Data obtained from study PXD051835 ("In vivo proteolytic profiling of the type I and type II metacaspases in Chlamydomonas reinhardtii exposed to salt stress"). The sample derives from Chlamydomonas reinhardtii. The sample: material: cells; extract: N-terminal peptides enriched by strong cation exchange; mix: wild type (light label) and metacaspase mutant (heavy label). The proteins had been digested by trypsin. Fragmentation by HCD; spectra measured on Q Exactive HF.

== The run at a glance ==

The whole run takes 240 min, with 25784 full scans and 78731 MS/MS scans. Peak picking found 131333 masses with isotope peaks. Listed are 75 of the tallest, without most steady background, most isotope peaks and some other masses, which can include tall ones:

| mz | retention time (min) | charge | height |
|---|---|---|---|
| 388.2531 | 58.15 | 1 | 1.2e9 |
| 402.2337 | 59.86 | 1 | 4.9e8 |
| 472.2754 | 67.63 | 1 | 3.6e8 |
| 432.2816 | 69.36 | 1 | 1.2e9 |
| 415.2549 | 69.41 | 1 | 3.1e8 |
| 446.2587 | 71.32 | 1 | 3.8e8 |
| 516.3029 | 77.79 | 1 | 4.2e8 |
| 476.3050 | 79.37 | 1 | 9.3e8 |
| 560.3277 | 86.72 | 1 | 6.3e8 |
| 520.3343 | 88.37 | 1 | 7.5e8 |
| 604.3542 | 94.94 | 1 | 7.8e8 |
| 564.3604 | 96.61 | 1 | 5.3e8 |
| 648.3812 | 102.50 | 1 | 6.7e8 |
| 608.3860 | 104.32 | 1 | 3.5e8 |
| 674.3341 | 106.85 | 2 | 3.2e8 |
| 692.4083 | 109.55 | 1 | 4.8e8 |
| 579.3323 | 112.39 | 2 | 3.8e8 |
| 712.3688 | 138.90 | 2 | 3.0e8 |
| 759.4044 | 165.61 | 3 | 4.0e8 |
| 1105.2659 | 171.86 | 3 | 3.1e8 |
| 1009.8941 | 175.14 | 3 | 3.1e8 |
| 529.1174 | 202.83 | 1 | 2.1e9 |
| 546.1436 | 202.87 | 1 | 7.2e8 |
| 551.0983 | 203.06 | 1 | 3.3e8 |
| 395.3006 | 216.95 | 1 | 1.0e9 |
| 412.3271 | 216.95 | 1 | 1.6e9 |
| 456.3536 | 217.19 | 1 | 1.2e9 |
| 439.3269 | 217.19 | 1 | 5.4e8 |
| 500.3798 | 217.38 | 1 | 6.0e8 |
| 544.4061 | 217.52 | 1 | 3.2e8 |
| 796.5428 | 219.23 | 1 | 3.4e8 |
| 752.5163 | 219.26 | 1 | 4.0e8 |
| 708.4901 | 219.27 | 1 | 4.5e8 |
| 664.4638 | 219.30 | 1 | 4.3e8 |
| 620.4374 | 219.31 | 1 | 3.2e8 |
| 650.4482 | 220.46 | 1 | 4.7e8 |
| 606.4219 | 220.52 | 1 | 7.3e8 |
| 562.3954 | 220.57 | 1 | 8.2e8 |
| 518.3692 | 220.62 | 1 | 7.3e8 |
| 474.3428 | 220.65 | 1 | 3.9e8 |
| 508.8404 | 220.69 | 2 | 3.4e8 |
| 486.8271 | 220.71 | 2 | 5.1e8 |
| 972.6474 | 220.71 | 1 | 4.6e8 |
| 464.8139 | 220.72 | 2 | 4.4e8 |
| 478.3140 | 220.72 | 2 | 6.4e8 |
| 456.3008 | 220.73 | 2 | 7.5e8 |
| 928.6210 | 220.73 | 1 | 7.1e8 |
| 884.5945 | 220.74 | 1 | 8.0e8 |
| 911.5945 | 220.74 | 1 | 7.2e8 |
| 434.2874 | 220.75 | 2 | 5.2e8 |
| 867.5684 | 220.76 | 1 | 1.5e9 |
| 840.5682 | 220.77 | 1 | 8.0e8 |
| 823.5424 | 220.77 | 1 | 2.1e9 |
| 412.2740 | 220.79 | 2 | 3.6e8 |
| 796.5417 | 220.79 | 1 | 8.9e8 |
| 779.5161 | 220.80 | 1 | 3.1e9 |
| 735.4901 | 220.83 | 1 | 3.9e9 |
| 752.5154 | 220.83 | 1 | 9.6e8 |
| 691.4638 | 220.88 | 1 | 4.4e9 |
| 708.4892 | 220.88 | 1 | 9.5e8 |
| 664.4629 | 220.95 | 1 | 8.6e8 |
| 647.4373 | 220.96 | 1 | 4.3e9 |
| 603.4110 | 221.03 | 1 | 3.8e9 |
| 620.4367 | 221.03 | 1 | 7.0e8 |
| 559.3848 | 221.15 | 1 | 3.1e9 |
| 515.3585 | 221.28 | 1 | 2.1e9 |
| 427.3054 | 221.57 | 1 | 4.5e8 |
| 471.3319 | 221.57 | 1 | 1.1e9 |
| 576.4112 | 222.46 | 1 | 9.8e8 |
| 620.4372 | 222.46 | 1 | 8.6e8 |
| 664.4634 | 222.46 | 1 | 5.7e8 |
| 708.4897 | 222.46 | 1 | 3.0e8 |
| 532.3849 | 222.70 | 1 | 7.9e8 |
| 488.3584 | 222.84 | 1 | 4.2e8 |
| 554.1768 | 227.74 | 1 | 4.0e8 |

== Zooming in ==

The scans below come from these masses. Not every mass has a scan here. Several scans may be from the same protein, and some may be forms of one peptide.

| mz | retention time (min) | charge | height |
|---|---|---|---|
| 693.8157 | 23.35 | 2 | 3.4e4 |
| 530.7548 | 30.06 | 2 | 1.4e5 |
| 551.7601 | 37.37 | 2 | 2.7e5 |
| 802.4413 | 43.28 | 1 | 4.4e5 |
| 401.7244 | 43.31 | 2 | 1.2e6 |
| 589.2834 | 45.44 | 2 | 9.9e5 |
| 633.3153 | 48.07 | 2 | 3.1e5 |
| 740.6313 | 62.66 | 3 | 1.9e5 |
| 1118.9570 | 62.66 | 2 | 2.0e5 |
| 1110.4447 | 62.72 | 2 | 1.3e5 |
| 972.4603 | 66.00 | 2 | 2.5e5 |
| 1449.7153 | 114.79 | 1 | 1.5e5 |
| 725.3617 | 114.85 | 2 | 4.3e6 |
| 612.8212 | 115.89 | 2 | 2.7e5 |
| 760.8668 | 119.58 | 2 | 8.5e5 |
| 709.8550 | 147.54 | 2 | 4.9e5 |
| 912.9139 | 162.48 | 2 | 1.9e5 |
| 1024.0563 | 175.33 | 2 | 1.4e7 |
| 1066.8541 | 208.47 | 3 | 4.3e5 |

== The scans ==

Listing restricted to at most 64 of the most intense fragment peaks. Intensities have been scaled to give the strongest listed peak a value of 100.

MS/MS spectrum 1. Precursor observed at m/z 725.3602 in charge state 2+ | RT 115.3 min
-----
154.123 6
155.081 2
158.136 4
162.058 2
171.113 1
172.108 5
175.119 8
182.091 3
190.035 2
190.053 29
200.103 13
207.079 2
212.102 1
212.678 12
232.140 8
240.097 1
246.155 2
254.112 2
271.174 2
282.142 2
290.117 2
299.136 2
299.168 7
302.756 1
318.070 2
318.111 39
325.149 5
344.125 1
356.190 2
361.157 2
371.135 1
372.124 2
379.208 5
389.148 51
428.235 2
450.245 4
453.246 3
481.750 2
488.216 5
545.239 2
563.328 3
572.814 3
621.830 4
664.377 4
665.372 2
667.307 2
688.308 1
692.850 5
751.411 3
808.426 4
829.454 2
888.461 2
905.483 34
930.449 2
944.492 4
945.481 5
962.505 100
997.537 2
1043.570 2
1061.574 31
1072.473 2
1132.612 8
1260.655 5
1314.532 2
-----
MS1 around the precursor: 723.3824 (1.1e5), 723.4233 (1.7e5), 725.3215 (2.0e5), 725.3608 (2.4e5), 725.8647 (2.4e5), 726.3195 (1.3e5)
What it could be:
1) [Acetyl]-M[Oxidation]QAVGPGSTLAFGR (99%)
Protein: Caltractin (CHLRE_06g283550v5, A0A2K3DPU8)
Annotated peaks:
- y10, 962.51
- b3, 389.15
- b2, 318.11
- y9, 905.48
- y11, 1061.57
- b1, 190.05
- internal QA, 200.10
- y2, 232.14
- y1, 175.12
- y12, 1132.61
- internal QAV, 299.17
- y10-NH3, 945.48
- y3, 379.21
- internal QA-CO, 172.11
- b4, 488.22
- b3-CH4SO, 325.15
- y13-H2O 2+, 621.83
- y4, 450.25
- y8, 808.43
- y6, 664.38
- y10-H2O, 944.49
- y5, 563.33
- y9 2+, 453.25
- y7, 751.41
- a3, 361.16
- b3-NH3, 372.12
- a1, 162.06
- internal GP, 155.08
- y9-NH3, 888.46
- b2-CH4SO, 254.11
- y11-H2O, 1043.57
- a2, 290.12
- internal QAVG, 356.19
- b5, 545.24
- internal GPGS, 299.14
- b3-H2O, 371.14
- internal AV, 171.11
- internal GPG, 212.10

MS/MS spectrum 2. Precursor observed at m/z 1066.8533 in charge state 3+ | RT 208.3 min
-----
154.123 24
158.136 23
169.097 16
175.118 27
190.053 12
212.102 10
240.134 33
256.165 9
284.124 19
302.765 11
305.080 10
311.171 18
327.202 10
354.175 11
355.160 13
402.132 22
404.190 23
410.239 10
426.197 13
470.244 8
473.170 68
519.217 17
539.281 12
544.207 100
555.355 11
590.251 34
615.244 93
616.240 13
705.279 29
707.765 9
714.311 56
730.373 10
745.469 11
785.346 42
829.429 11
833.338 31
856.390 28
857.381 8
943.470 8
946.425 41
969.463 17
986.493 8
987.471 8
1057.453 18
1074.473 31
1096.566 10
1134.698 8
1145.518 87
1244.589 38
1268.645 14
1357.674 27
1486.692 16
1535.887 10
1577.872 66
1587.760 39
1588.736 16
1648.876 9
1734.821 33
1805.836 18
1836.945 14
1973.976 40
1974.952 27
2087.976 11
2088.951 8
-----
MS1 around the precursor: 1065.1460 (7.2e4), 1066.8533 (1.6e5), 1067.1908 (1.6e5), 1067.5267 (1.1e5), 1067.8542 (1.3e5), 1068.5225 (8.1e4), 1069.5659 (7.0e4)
What it could be:
1) [Acetyl]-M[Oxidation]DPAAAVAAIAANPAAFTELVAQLQDADNDR (99%)
Protein: TOG domain-containing protein (CHLRE_14g633750v5, A0A2K3CZ10)
Annotated peaks:
- b5, 544.21
- b6, 615.24
- y10, 1145.52
- b4, 473.17
- b7, 714.31
- b8, 785.35
- y8, 946.43
- y18, 1973.98
- y14, 1587.76
- y11, 1244.59
- y5, 590.25
- internal PAA, 240.13
- y15, 1734.82
- y7, 833.34
- y9, 1074.47
- y6, 705.28
- b9, 856.39
- y1, 175.12
- y12, 1357.67
- y3, 404.19
- b3, 402.13
- internal DPA, 284.12
- y9-NH3, 1057.45
- internal PAAA, 311.17
- y16, 1805.84
- y4, 519.22
- b10, 969.46
- internal PA, 169.10
- y13, 1486.69
- internal DPAA, 355.16
- b1, 190.05
- internal AANP, 354.18
- y19, 2087.98
- internal NP, 212.10
- b2, 305.08
- internal PAAAV, 410.24
- internal AAIA, 327.20
- internal AAI, 256.17
- y18 2+, 987.47

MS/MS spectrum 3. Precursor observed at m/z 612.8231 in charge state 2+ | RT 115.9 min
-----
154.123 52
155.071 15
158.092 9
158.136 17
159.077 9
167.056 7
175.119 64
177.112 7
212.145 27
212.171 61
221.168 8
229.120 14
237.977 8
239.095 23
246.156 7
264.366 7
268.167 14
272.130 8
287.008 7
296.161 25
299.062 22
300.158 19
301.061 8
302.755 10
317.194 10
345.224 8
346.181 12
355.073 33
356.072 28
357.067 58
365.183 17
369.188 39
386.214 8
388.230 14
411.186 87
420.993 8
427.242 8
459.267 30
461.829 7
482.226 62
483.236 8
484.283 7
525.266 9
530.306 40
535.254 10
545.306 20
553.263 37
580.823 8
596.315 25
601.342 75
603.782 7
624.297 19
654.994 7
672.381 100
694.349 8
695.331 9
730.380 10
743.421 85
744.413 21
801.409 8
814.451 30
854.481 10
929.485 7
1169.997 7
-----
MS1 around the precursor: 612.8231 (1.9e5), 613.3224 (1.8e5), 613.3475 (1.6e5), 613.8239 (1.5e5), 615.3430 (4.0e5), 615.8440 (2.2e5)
What it could be:
1) [Gln->pyro-Glu]-QALDAAAAAAAAAR (99%)
Protein: Virilizer N-terminal domain-containing protein (CHLRE_10g452200v5, A0A2K3DB91)
Annotated peaks:
- y8, 672.38
- b4, 411.19
- y9, 743.42
- y7, 601.34
- y1, 175.12
- b5, 482.23
- y6, 530.31
- b6, 553.26
- y10, 814.45
- y5, 459.27
- b3, 296.16
- internal ALD, 300.16
- b7, 624.30
- internal LD, 229.12
- a3, 268.17
- y4, 388.23
- b6-H2O, 535.25
- y3, 317.19
- y1-NH3, 158.09
- a6, 525.27
- b8, 695.33
- y2, 246.16
- y11, 929.49

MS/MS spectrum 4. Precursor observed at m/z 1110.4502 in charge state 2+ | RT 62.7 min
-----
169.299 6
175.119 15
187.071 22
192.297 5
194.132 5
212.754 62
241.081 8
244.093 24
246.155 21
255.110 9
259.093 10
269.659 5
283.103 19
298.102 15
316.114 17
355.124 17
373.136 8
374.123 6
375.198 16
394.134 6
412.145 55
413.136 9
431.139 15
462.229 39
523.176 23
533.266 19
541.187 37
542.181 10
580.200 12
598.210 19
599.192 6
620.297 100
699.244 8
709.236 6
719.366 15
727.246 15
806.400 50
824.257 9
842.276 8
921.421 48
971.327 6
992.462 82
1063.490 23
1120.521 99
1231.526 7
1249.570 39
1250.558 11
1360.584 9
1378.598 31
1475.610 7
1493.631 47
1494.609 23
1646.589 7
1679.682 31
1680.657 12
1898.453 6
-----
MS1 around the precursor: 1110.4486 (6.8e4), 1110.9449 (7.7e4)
What it could be:
1) [Gln->pyro-Glu]-QGGGEEGEDEEGAADSVSASEAR (99%)
Protein: Uncharacterized protein (CHLRE_06g259600v5, A0A2K3DMM6)
Annotated peaks:
- y6, 620.30
- y12, 1120.52
- y10, 992.46
- b5, 412.15
- y8, 806.40
- y9, 921.42
- y15, 1493.63
- y13, 1249.57
- y4, 462.23
- b6, 541.19
- y17, 1679.68
- y14, 1378.60
- internal GGE, 244.09
- y11, 1063.49
- b6-H2O, 523.18
- internal GE, 187.07
- y2, 246.16
- b4, 283.10
- y5, 533.27
- b7, 598.21
- internal GEE, 316.11
- y3, 375.20
- y7, 719.37
- b8, 727.25
- internal EGED, 431.14
- y1, 175.12
- internal GEE-H2O, 298.10
- b7-H2O, 580.20
- internal EE, 259.09
- a4, 255.11
- y14-H2O, 1360.58
- internal EE-H2O, 241.08
- internal GGEE, 373.14
- b9, 842.28
- y15-H2O, 1475.61
- b8-H2O, 709.24
- b10, 971.33
- b5-H2O, 394.13

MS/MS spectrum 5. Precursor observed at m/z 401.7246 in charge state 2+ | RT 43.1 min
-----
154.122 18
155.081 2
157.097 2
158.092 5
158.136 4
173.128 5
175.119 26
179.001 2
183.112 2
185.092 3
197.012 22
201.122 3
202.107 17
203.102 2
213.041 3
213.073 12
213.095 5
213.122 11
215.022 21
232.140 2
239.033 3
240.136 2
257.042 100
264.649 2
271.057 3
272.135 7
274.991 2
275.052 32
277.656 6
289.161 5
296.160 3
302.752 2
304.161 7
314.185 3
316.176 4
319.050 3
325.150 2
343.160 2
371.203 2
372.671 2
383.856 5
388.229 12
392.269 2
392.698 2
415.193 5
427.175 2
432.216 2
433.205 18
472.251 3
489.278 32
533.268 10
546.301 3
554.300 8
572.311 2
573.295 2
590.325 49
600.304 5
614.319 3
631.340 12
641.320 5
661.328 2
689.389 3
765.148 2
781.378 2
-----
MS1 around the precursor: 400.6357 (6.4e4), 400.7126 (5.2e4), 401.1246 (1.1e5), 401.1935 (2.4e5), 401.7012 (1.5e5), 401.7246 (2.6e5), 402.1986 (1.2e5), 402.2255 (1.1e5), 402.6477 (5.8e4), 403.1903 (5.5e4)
What it could be:
1) [Acetyl]-AVTTVNR (98%)
Protein: Uncharacterized protein (CHLRE_12g556750v5, A0A2K3D5S5)
Annotated peaks:
- y5, 590.33
- y4, 489.28
- y1, 175.12
- y3, 388.23
- b2, 213.12
- y2-NH3, 272.14
- y1-NH3, 158.09
- y2, 289.16
- b3-H2O, 296.16
- y6, 689.39
- y4-NH3, 472.25
- y5-NH3, 573.30
- y3-NH3, 371.20
- y5-H2O, 572.31

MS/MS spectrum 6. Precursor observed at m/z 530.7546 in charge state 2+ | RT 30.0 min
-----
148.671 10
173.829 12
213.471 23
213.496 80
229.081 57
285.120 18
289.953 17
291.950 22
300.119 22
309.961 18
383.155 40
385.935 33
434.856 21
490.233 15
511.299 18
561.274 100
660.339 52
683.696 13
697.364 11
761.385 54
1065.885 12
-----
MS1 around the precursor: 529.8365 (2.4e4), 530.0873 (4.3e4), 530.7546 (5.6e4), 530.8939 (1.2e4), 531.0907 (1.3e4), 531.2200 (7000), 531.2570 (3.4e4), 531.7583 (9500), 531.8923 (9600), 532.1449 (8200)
What it could be:
1) [Acetyl]-GEATVANNSR (99%)
Protein: ABC transporter, multidrug resistance associated protein (CHLRE_07g325761v5, A0A2K3DJI3)
Annotated peaks:
- y5, 561.27
- b2, 229.08
- y7, 761.39
- y6, 660.34
- b4-H2O, 383.16
- b3, 300.12
- y4, 490.23

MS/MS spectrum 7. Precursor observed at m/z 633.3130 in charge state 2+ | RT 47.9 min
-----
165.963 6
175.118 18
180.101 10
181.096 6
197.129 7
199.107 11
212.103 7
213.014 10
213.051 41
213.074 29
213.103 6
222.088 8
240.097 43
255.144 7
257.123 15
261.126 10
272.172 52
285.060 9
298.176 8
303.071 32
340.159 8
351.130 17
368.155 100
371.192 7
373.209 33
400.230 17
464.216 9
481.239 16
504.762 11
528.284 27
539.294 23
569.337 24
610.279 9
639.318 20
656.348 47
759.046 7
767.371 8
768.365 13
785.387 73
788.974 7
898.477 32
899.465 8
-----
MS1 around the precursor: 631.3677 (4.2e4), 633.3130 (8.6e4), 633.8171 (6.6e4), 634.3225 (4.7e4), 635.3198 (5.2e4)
What it could be:
1) [Gln->pyro-Glu]-QQQLEQQQPR (99%)
Protein: HMA domain-containing protein (CHLRE_10g424775v5, A0A2K3D9E7)
Annotated peaks:
- b3, 368.16
- y6, 785.39
- y2, 272.17
- y5, 656.35
- b2, 240.10
- y7, 898.48
- y4, 528.28
- y5-NH3, 639.32
- y1, 175.12
- y3, 400.23
- b3-NH3, 351.13
- b4, 481.24
- internal QQ, 257.12
- y6-NH3, 768.37
- y8-H2O 2+, 504.76
- b5, 610.28
- b4-NH3, 464.22
- y6-H2O, 767.37
- a3, 340.16
- b2-H2O, 222.09
- a2, 212.10
- internal QLE, 371.19
- y2-NH3, 255.14

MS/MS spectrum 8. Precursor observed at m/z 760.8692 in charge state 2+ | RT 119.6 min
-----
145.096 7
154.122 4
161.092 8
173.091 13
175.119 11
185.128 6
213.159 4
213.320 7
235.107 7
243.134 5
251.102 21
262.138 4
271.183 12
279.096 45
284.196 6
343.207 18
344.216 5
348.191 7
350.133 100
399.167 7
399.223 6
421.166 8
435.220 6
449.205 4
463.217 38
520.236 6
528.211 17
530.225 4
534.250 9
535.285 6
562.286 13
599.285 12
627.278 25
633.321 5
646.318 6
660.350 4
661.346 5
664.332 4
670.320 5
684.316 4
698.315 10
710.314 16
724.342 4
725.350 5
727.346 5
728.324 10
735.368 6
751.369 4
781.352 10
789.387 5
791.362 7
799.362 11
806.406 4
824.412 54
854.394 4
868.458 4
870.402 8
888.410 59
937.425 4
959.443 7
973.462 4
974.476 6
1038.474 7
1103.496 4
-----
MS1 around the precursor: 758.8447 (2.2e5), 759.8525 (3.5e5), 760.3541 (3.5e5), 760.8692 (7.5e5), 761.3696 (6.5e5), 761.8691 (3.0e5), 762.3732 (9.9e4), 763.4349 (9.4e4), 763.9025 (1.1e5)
What it could be:
1) DYALVAPPGM[Oxidation]EVTAA (98%)
Protein: Uncharacterized protein (CHLRE_03g193000v5, A0A2K3DYF3)
Annotated peaks:
- b3, 350.13
- y9, 888.41
- y9-CH4SO, 824.41
- b2, 279.10
- b4, 463.22
- internal PPGM[Oxidation]EV, 627.28
- a2, 251.10
- internal PPGM[Oxidation]E, 528.21
- internal TA, 173.09
- b5, 562.29
- y9-H2O, 870.40
- y2, 161.09
- internal YAL, 348.19
- internal PPGM[Oxidation], 399.17
- internal YA, 235.11
- y10, 959.44
- y8, 791.36
- internal TA-CO, 145.10
- a4, 435.22
- internal ALV, 284.20
- internal AL, 185.13
- b6, 633.32
- internal PGM[Oxidation]EV, 530.23
- y3, 262.14
- internal LV, 213.16

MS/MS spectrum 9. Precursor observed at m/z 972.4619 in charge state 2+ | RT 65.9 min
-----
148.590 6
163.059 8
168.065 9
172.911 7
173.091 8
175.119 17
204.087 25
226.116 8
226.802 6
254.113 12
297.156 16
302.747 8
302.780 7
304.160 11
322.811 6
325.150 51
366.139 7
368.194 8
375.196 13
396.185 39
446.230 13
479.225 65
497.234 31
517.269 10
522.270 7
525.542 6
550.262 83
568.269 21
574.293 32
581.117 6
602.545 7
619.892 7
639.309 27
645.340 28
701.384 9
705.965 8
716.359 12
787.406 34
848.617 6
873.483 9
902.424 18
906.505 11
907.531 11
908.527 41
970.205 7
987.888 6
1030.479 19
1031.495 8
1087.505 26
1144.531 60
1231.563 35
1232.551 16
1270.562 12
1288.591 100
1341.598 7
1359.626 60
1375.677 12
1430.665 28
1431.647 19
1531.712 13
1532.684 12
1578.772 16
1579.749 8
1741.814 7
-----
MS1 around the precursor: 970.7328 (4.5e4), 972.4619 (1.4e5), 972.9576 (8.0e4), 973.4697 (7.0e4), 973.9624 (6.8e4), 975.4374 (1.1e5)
What it could be:
1) QAAAATAAGSGGGADAAAGAAAER (99%)
Protein: 3-oxo-5-alpha-steroid 4-dehydrogenase C-terminal domain-containing protein (CHLRE_14g627950v5, A0A2K3CYJ0)
Annotated peaks:
- y16, 1288.59
- y14, 1144.53
- y17, 1359.63
- b4-NH3, 325.15
- b5-NH3, 396.19
- y15, 1231.56
- y9, 787.41
- y6, 574.29
- b6-NH3, 497.23
- y7, 645.34
- y18, 1430.67
- b8-NH3, 639.31
- y13, 1087.51
- b7-NH3, 568.27
- y12, 1030.48
- y10, 902.42
- y1, 175.12
- y3, 375.20
- y4, 446.23
- y19, 1531.71
- y8, 716.36
- y16-H2O, 1270.56
- b3-NH3, 254.11
- y2, 304.16
- y5, 517.27
- internal AT, 173.09
- y17-H2O, 1341.60

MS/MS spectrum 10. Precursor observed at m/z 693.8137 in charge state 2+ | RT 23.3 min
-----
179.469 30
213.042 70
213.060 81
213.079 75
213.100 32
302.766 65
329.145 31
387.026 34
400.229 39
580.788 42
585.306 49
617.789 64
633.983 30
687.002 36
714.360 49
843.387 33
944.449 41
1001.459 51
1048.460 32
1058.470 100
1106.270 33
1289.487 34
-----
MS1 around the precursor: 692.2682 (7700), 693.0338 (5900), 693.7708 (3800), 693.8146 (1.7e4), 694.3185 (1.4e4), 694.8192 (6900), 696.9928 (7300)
What it could be:
1) AGAEGGTEEGGAGAPR (90%)
Protein: RNA-editing substrate-binding complex 6 protein domain-containing protein (CHLRE_09g386200v5, A0A2K3DCD9)
Annotated peaks:
- y12, 1058.47
- y11, 1001.46
- y8, 714.36
- y7, 585.31
- y10, 944.45
- y4, 400.23
- y9, 843.39
- b4, 329.15

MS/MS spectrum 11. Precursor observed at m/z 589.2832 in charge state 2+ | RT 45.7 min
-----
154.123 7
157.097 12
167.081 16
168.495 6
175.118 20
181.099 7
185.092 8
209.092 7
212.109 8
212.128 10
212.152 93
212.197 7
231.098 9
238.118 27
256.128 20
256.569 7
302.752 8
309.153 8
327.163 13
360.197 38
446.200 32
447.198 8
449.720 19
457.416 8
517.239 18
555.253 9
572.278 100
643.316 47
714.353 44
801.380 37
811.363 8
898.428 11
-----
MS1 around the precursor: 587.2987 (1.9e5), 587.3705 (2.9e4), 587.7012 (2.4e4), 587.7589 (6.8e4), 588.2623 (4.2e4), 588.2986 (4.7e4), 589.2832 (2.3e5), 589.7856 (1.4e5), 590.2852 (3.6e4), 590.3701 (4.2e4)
What it could be:
1) [Gln->pyro-Glu]-QPAPSAAPDANR (99%)
Protein: Uncharacterized protein (CHLRE_03g183600v5, A0A2K3DXY0)
Annotated peaks:
- y5, 572.28
- y6, 643.32
- y7, 714.35
- y3, 360.20
- y8, 801.38
- b5-H2O, 446.20
- internal APS-H2O, 238.12
- internal APS, 256.13
- y1, 175.12
- y9 2+, 449.72
- b6-H2O, 517.24
- internal PS-H2O, 167.08
- internal APSA, 327.16
- internal PS-CO, 157.10
- y9, 898.43
- y5-NH3, 555.25
- internal PS, 185.09
- b2, 209.09
- a2, 181.10

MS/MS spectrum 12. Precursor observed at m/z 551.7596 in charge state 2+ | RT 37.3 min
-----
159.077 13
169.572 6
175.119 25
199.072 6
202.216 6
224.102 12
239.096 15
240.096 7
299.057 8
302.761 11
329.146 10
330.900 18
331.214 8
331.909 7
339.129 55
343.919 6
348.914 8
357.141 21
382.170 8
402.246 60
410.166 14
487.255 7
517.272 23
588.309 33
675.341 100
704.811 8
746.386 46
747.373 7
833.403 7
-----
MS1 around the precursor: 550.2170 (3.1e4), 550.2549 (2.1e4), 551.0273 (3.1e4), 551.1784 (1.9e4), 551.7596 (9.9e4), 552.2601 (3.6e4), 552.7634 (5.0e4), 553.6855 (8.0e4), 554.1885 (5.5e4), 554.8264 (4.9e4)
What it could be:
1) [Gln->pyro-Glu]-QSASASADAGVR (99%)
Protein: Protein kinase domain-containing protein (CHLRE_14g612000v5, A0A2K3CXA7)
Annotated peaks:
- y7, 675.34
- y4, 402.25
- b4-H2O, 339.13
- y8, 746.39
- y6, 588.31
- y1, 175.12
- y5, 517.27
- b4, 357.14
- b5-H2O, 410.17
- internal SA, 159.08
- a4, 329.15
- y3, 331.21
- y9, 833.40
- b2, 199.07

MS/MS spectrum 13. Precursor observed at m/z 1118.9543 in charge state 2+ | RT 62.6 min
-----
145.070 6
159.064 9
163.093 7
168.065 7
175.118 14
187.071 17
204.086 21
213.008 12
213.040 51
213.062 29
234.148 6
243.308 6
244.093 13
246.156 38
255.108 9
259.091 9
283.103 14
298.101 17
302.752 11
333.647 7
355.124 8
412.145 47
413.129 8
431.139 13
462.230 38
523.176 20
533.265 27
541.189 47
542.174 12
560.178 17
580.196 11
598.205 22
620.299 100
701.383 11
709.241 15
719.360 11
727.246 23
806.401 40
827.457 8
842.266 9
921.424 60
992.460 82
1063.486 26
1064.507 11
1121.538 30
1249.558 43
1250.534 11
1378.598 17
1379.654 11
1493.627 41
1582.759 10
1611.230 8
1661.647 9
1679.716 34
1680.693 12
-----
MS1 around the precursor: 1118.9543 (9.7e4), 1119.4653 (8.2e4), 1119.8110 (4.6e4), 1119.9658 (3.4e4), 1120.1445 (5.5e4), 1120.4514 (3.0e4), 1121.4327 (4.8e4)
Relative to scan 4, this peptide measures about 17.01 Da heavier. Recurring here: that scan's y8, y9, y10, y11, y13, y14, y15 and y17.
What it could be:
1) QGGGEEGEDEEGAADSVSASEAR (99%)
Protein: Uncharacterized protein (CHLRE_06g259600v5, A0A2K3DMM6)
Annotated peaks:
- y6, 620.30
- y10, 992.46
- y9, 921.42
- b5-NH3, 412.15
- b6-NH3, 541.19
- y13, 1249.56
- y15, 1493.63
- y8, 806.40
- y4, 462.23
- y2, 246.16
- y17, 1679.72
- y5, 533.27
- y11, 1063.49
- b8-NH3, 727.25
- b7-NH3, 598.21
- internal GE, 187.07
- y14, 1378.60
- b4-NH3, 283.10
- y1, 175.12
- internal GGE, 244.09
- internal EGED, 431.14
- y7, 719.36
- b9-NH3, 842.27
- internal EE, 259.09

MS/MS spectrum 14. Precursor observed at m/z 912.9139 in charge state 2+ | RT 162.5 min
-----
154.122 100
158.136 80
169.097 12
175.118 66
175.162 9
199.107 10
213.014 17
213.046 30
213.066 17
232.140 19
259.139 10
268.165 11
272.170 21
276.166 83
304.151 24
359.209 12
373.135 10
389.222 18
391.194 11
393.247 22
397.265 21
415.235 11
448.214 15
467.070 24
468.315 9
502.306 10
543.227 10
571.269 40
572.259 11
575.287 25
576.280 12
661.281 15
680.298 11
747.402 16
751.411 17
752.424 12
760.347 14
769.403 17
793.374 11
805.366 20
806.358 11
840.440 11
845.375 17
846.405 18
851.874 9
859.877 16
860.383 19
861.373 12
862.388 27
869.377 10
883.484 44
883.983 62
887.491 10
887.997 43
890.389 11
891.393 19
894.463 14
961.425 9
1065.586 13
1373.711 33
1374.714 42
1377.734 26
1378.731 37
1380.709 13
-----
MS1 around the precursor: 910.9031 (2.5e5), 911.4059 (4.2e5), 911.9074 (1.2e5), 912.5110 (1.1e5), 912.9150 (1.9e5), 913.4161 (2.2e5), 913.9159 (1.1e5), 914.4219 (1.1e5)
What it could be: unknown

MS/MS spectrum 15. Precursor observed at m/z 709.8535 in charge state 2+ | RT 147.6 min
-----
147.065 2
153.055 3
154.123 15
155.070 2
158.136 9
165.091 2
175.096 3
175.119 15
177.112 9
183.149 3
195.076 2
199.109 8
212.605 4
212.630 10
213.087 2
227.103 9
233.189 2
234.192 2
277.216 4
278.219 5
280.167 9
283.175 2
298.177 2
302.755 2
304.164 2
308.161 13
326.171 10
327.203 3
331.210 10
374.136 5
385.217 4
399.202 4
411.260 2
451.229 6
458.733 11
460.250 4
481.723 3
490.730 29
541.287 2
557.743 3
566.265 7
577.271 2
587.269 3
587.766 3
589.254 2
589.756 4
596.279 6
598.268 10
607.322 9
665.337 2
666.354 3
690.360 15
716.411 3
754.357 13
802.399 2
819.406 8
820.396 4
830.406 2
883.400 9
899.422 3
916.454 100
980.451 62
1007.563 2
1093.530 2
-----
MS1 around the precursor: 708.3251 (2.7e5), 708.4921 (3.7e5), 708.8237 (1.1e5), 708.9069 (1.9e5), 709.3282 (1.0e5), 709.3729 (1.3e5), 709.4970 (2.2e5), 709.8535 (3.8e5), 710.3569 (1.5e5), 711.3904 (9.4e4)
What it could be:
1) [Gln->pyro-Glu]-QTLLPEM[Oxidation]FEGVR (99%)
Protein: NADH:ubiquinone oxidoreductase intermediate-associated protein 30 domain-containing protein (CHLRE_05g244800v5, A0A2K3DSB1)
Annotated peaks:
- y8-CH4SO, 916.45
- y8, 980.45
- y8 2+, 490.73
- y1, 175.12
- y6-CH4SO, 690.36
- y6, 754.36
- b3-H2O, 308.16
- y8-CH4SO 2+, 458.73
- b3, 326.17
- y3, 331.21
- y7, 883.40
- y5, 607.32
- y7-CH4SO, 819.41
- internal PEM[Oxidation], 374.14
- y4, 460.25
- y8-H2O 2+, 481.72
- a3, 298.18
- b2, 213.09
- b2-H2O, 195.08
- y9, 1093.53

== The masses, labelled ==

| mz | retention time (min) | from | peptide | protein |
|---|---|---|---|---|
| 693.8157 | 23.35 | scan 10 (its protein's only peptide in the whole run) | AGAEGGTEEGGAGAPR | RNA-editing substrate-binding complex 6 protein domain-containing protein (A0A2K3DCD9) (rests on one peptide) |
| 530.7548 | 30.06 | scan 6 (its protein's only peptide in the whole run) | [Acetyl]-GEATVANNSR | ABC transporter, multidrug resistance associated protein (A0A2K3DJI3) (rests on one peptide) |
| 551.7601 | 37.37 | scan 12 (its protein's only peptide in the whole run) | [Gln->pyro-Glu]-QSASASADAGVR | Protein kinase domain-containing protein (A0A2K3CXA7) (rests on one peptide) |
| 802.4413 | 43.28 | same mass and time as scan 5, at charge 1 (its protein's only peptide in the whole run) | [Acetyl]-AVTTVNR | Uncharacterized protein (A0A2K3D5S5) (rests on one peptide) |
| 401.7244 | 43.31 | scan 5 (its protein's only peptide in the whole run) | [Acetyl]-AVTTVNR | Uncharacterized protein (A0A2K3D5S5) (rests on one peptide) |
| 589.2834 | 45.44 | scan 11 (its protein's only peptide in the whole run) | [Gln->pyro-Glu]-QPAPSAAPDANR | Uncharacterized protein (A0A2K3DXY0) (rests on one peptide) |
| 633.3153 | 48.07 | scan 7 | [Gln->pyro-Glu]-QQQLEQQQPR | HMA domain-containing protein (A0A2K3D9E7) |
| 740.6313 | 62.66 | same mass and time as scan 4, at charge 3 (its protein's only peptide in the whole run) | [Gln->pyro-Glu]-QGGGEEGEDEEGAADSVSASEAR | Uncharacterized protein (A0A2K3DMM6) (rests on one peptide) |
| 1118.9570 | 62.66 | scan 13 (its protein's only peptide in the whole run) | QGGGEEGEDEEGAADSVSASEAR | Uncharacterized protein (A0A2K3DMM6) (rests on one peptide) |
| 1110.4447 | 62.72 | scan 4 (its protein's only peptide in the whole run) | [Gln->pyro-Glu]-QGGGEEGEDEEGAADSVSASEAR | Uncharacterized protein (A0A2K3DMM6) (rests on one peptide) |
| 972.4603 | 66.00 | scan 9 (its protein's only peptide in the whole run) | QAAAATAAGSGGGADAAAGAAAER | 3-oxo-5-alpha-steroid 4-dehydrogenase C-terminal domain-containing protein (A0A2K3CYJ0) (rests on one peptide) |
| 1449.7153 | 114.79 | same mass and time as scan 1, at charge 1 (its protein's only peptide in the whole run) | [Acetyl]-M[Oxidation]QAVGPGSTLAFGR | Caltractin (A0A2K3DPU8) (rests on one peptide) |
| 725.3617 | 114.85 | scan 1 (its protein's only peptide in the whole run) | [Acetyl]-M[Oxidation]QAVGPGSTLAFGR | Caltractin (A0A2K3DPU8) (rests on one peptide) |
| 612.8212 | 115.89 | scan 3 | [Gln->pyro-Glu]-QALDAAAAAAAAAR | Virilizer N-terminal domain-containing protein (A0A2K3DB91) |
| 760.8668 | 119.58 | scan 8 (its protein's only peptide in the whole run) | DYALVAPPGM[Oxidation]EVTAA | Uncharacterized protein (A0A2K3DYF3) (rests on one peptide) |
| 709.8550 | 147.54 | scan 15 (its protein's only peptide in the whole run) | [Gln->pyro-Glu]-QTLLPEM[Oxidation]FEGVR | NADH:ubiquinone oxidoreductase intermediate-associated protein 30 domain-containing protein (A0A2K3DSB1) (rests on one peptide) |
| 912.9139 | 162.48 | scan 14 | unknown | - |
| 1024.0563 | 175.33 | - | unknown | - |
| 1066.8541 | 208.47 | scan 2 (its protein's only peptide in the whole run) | [Acetyl]-M[Oxidation]DPAAAVAAIAANPAAFTELVAQLQDADNDR | TOG domain-containing protein (A0A2K3CZ10) (rests on one peptide) |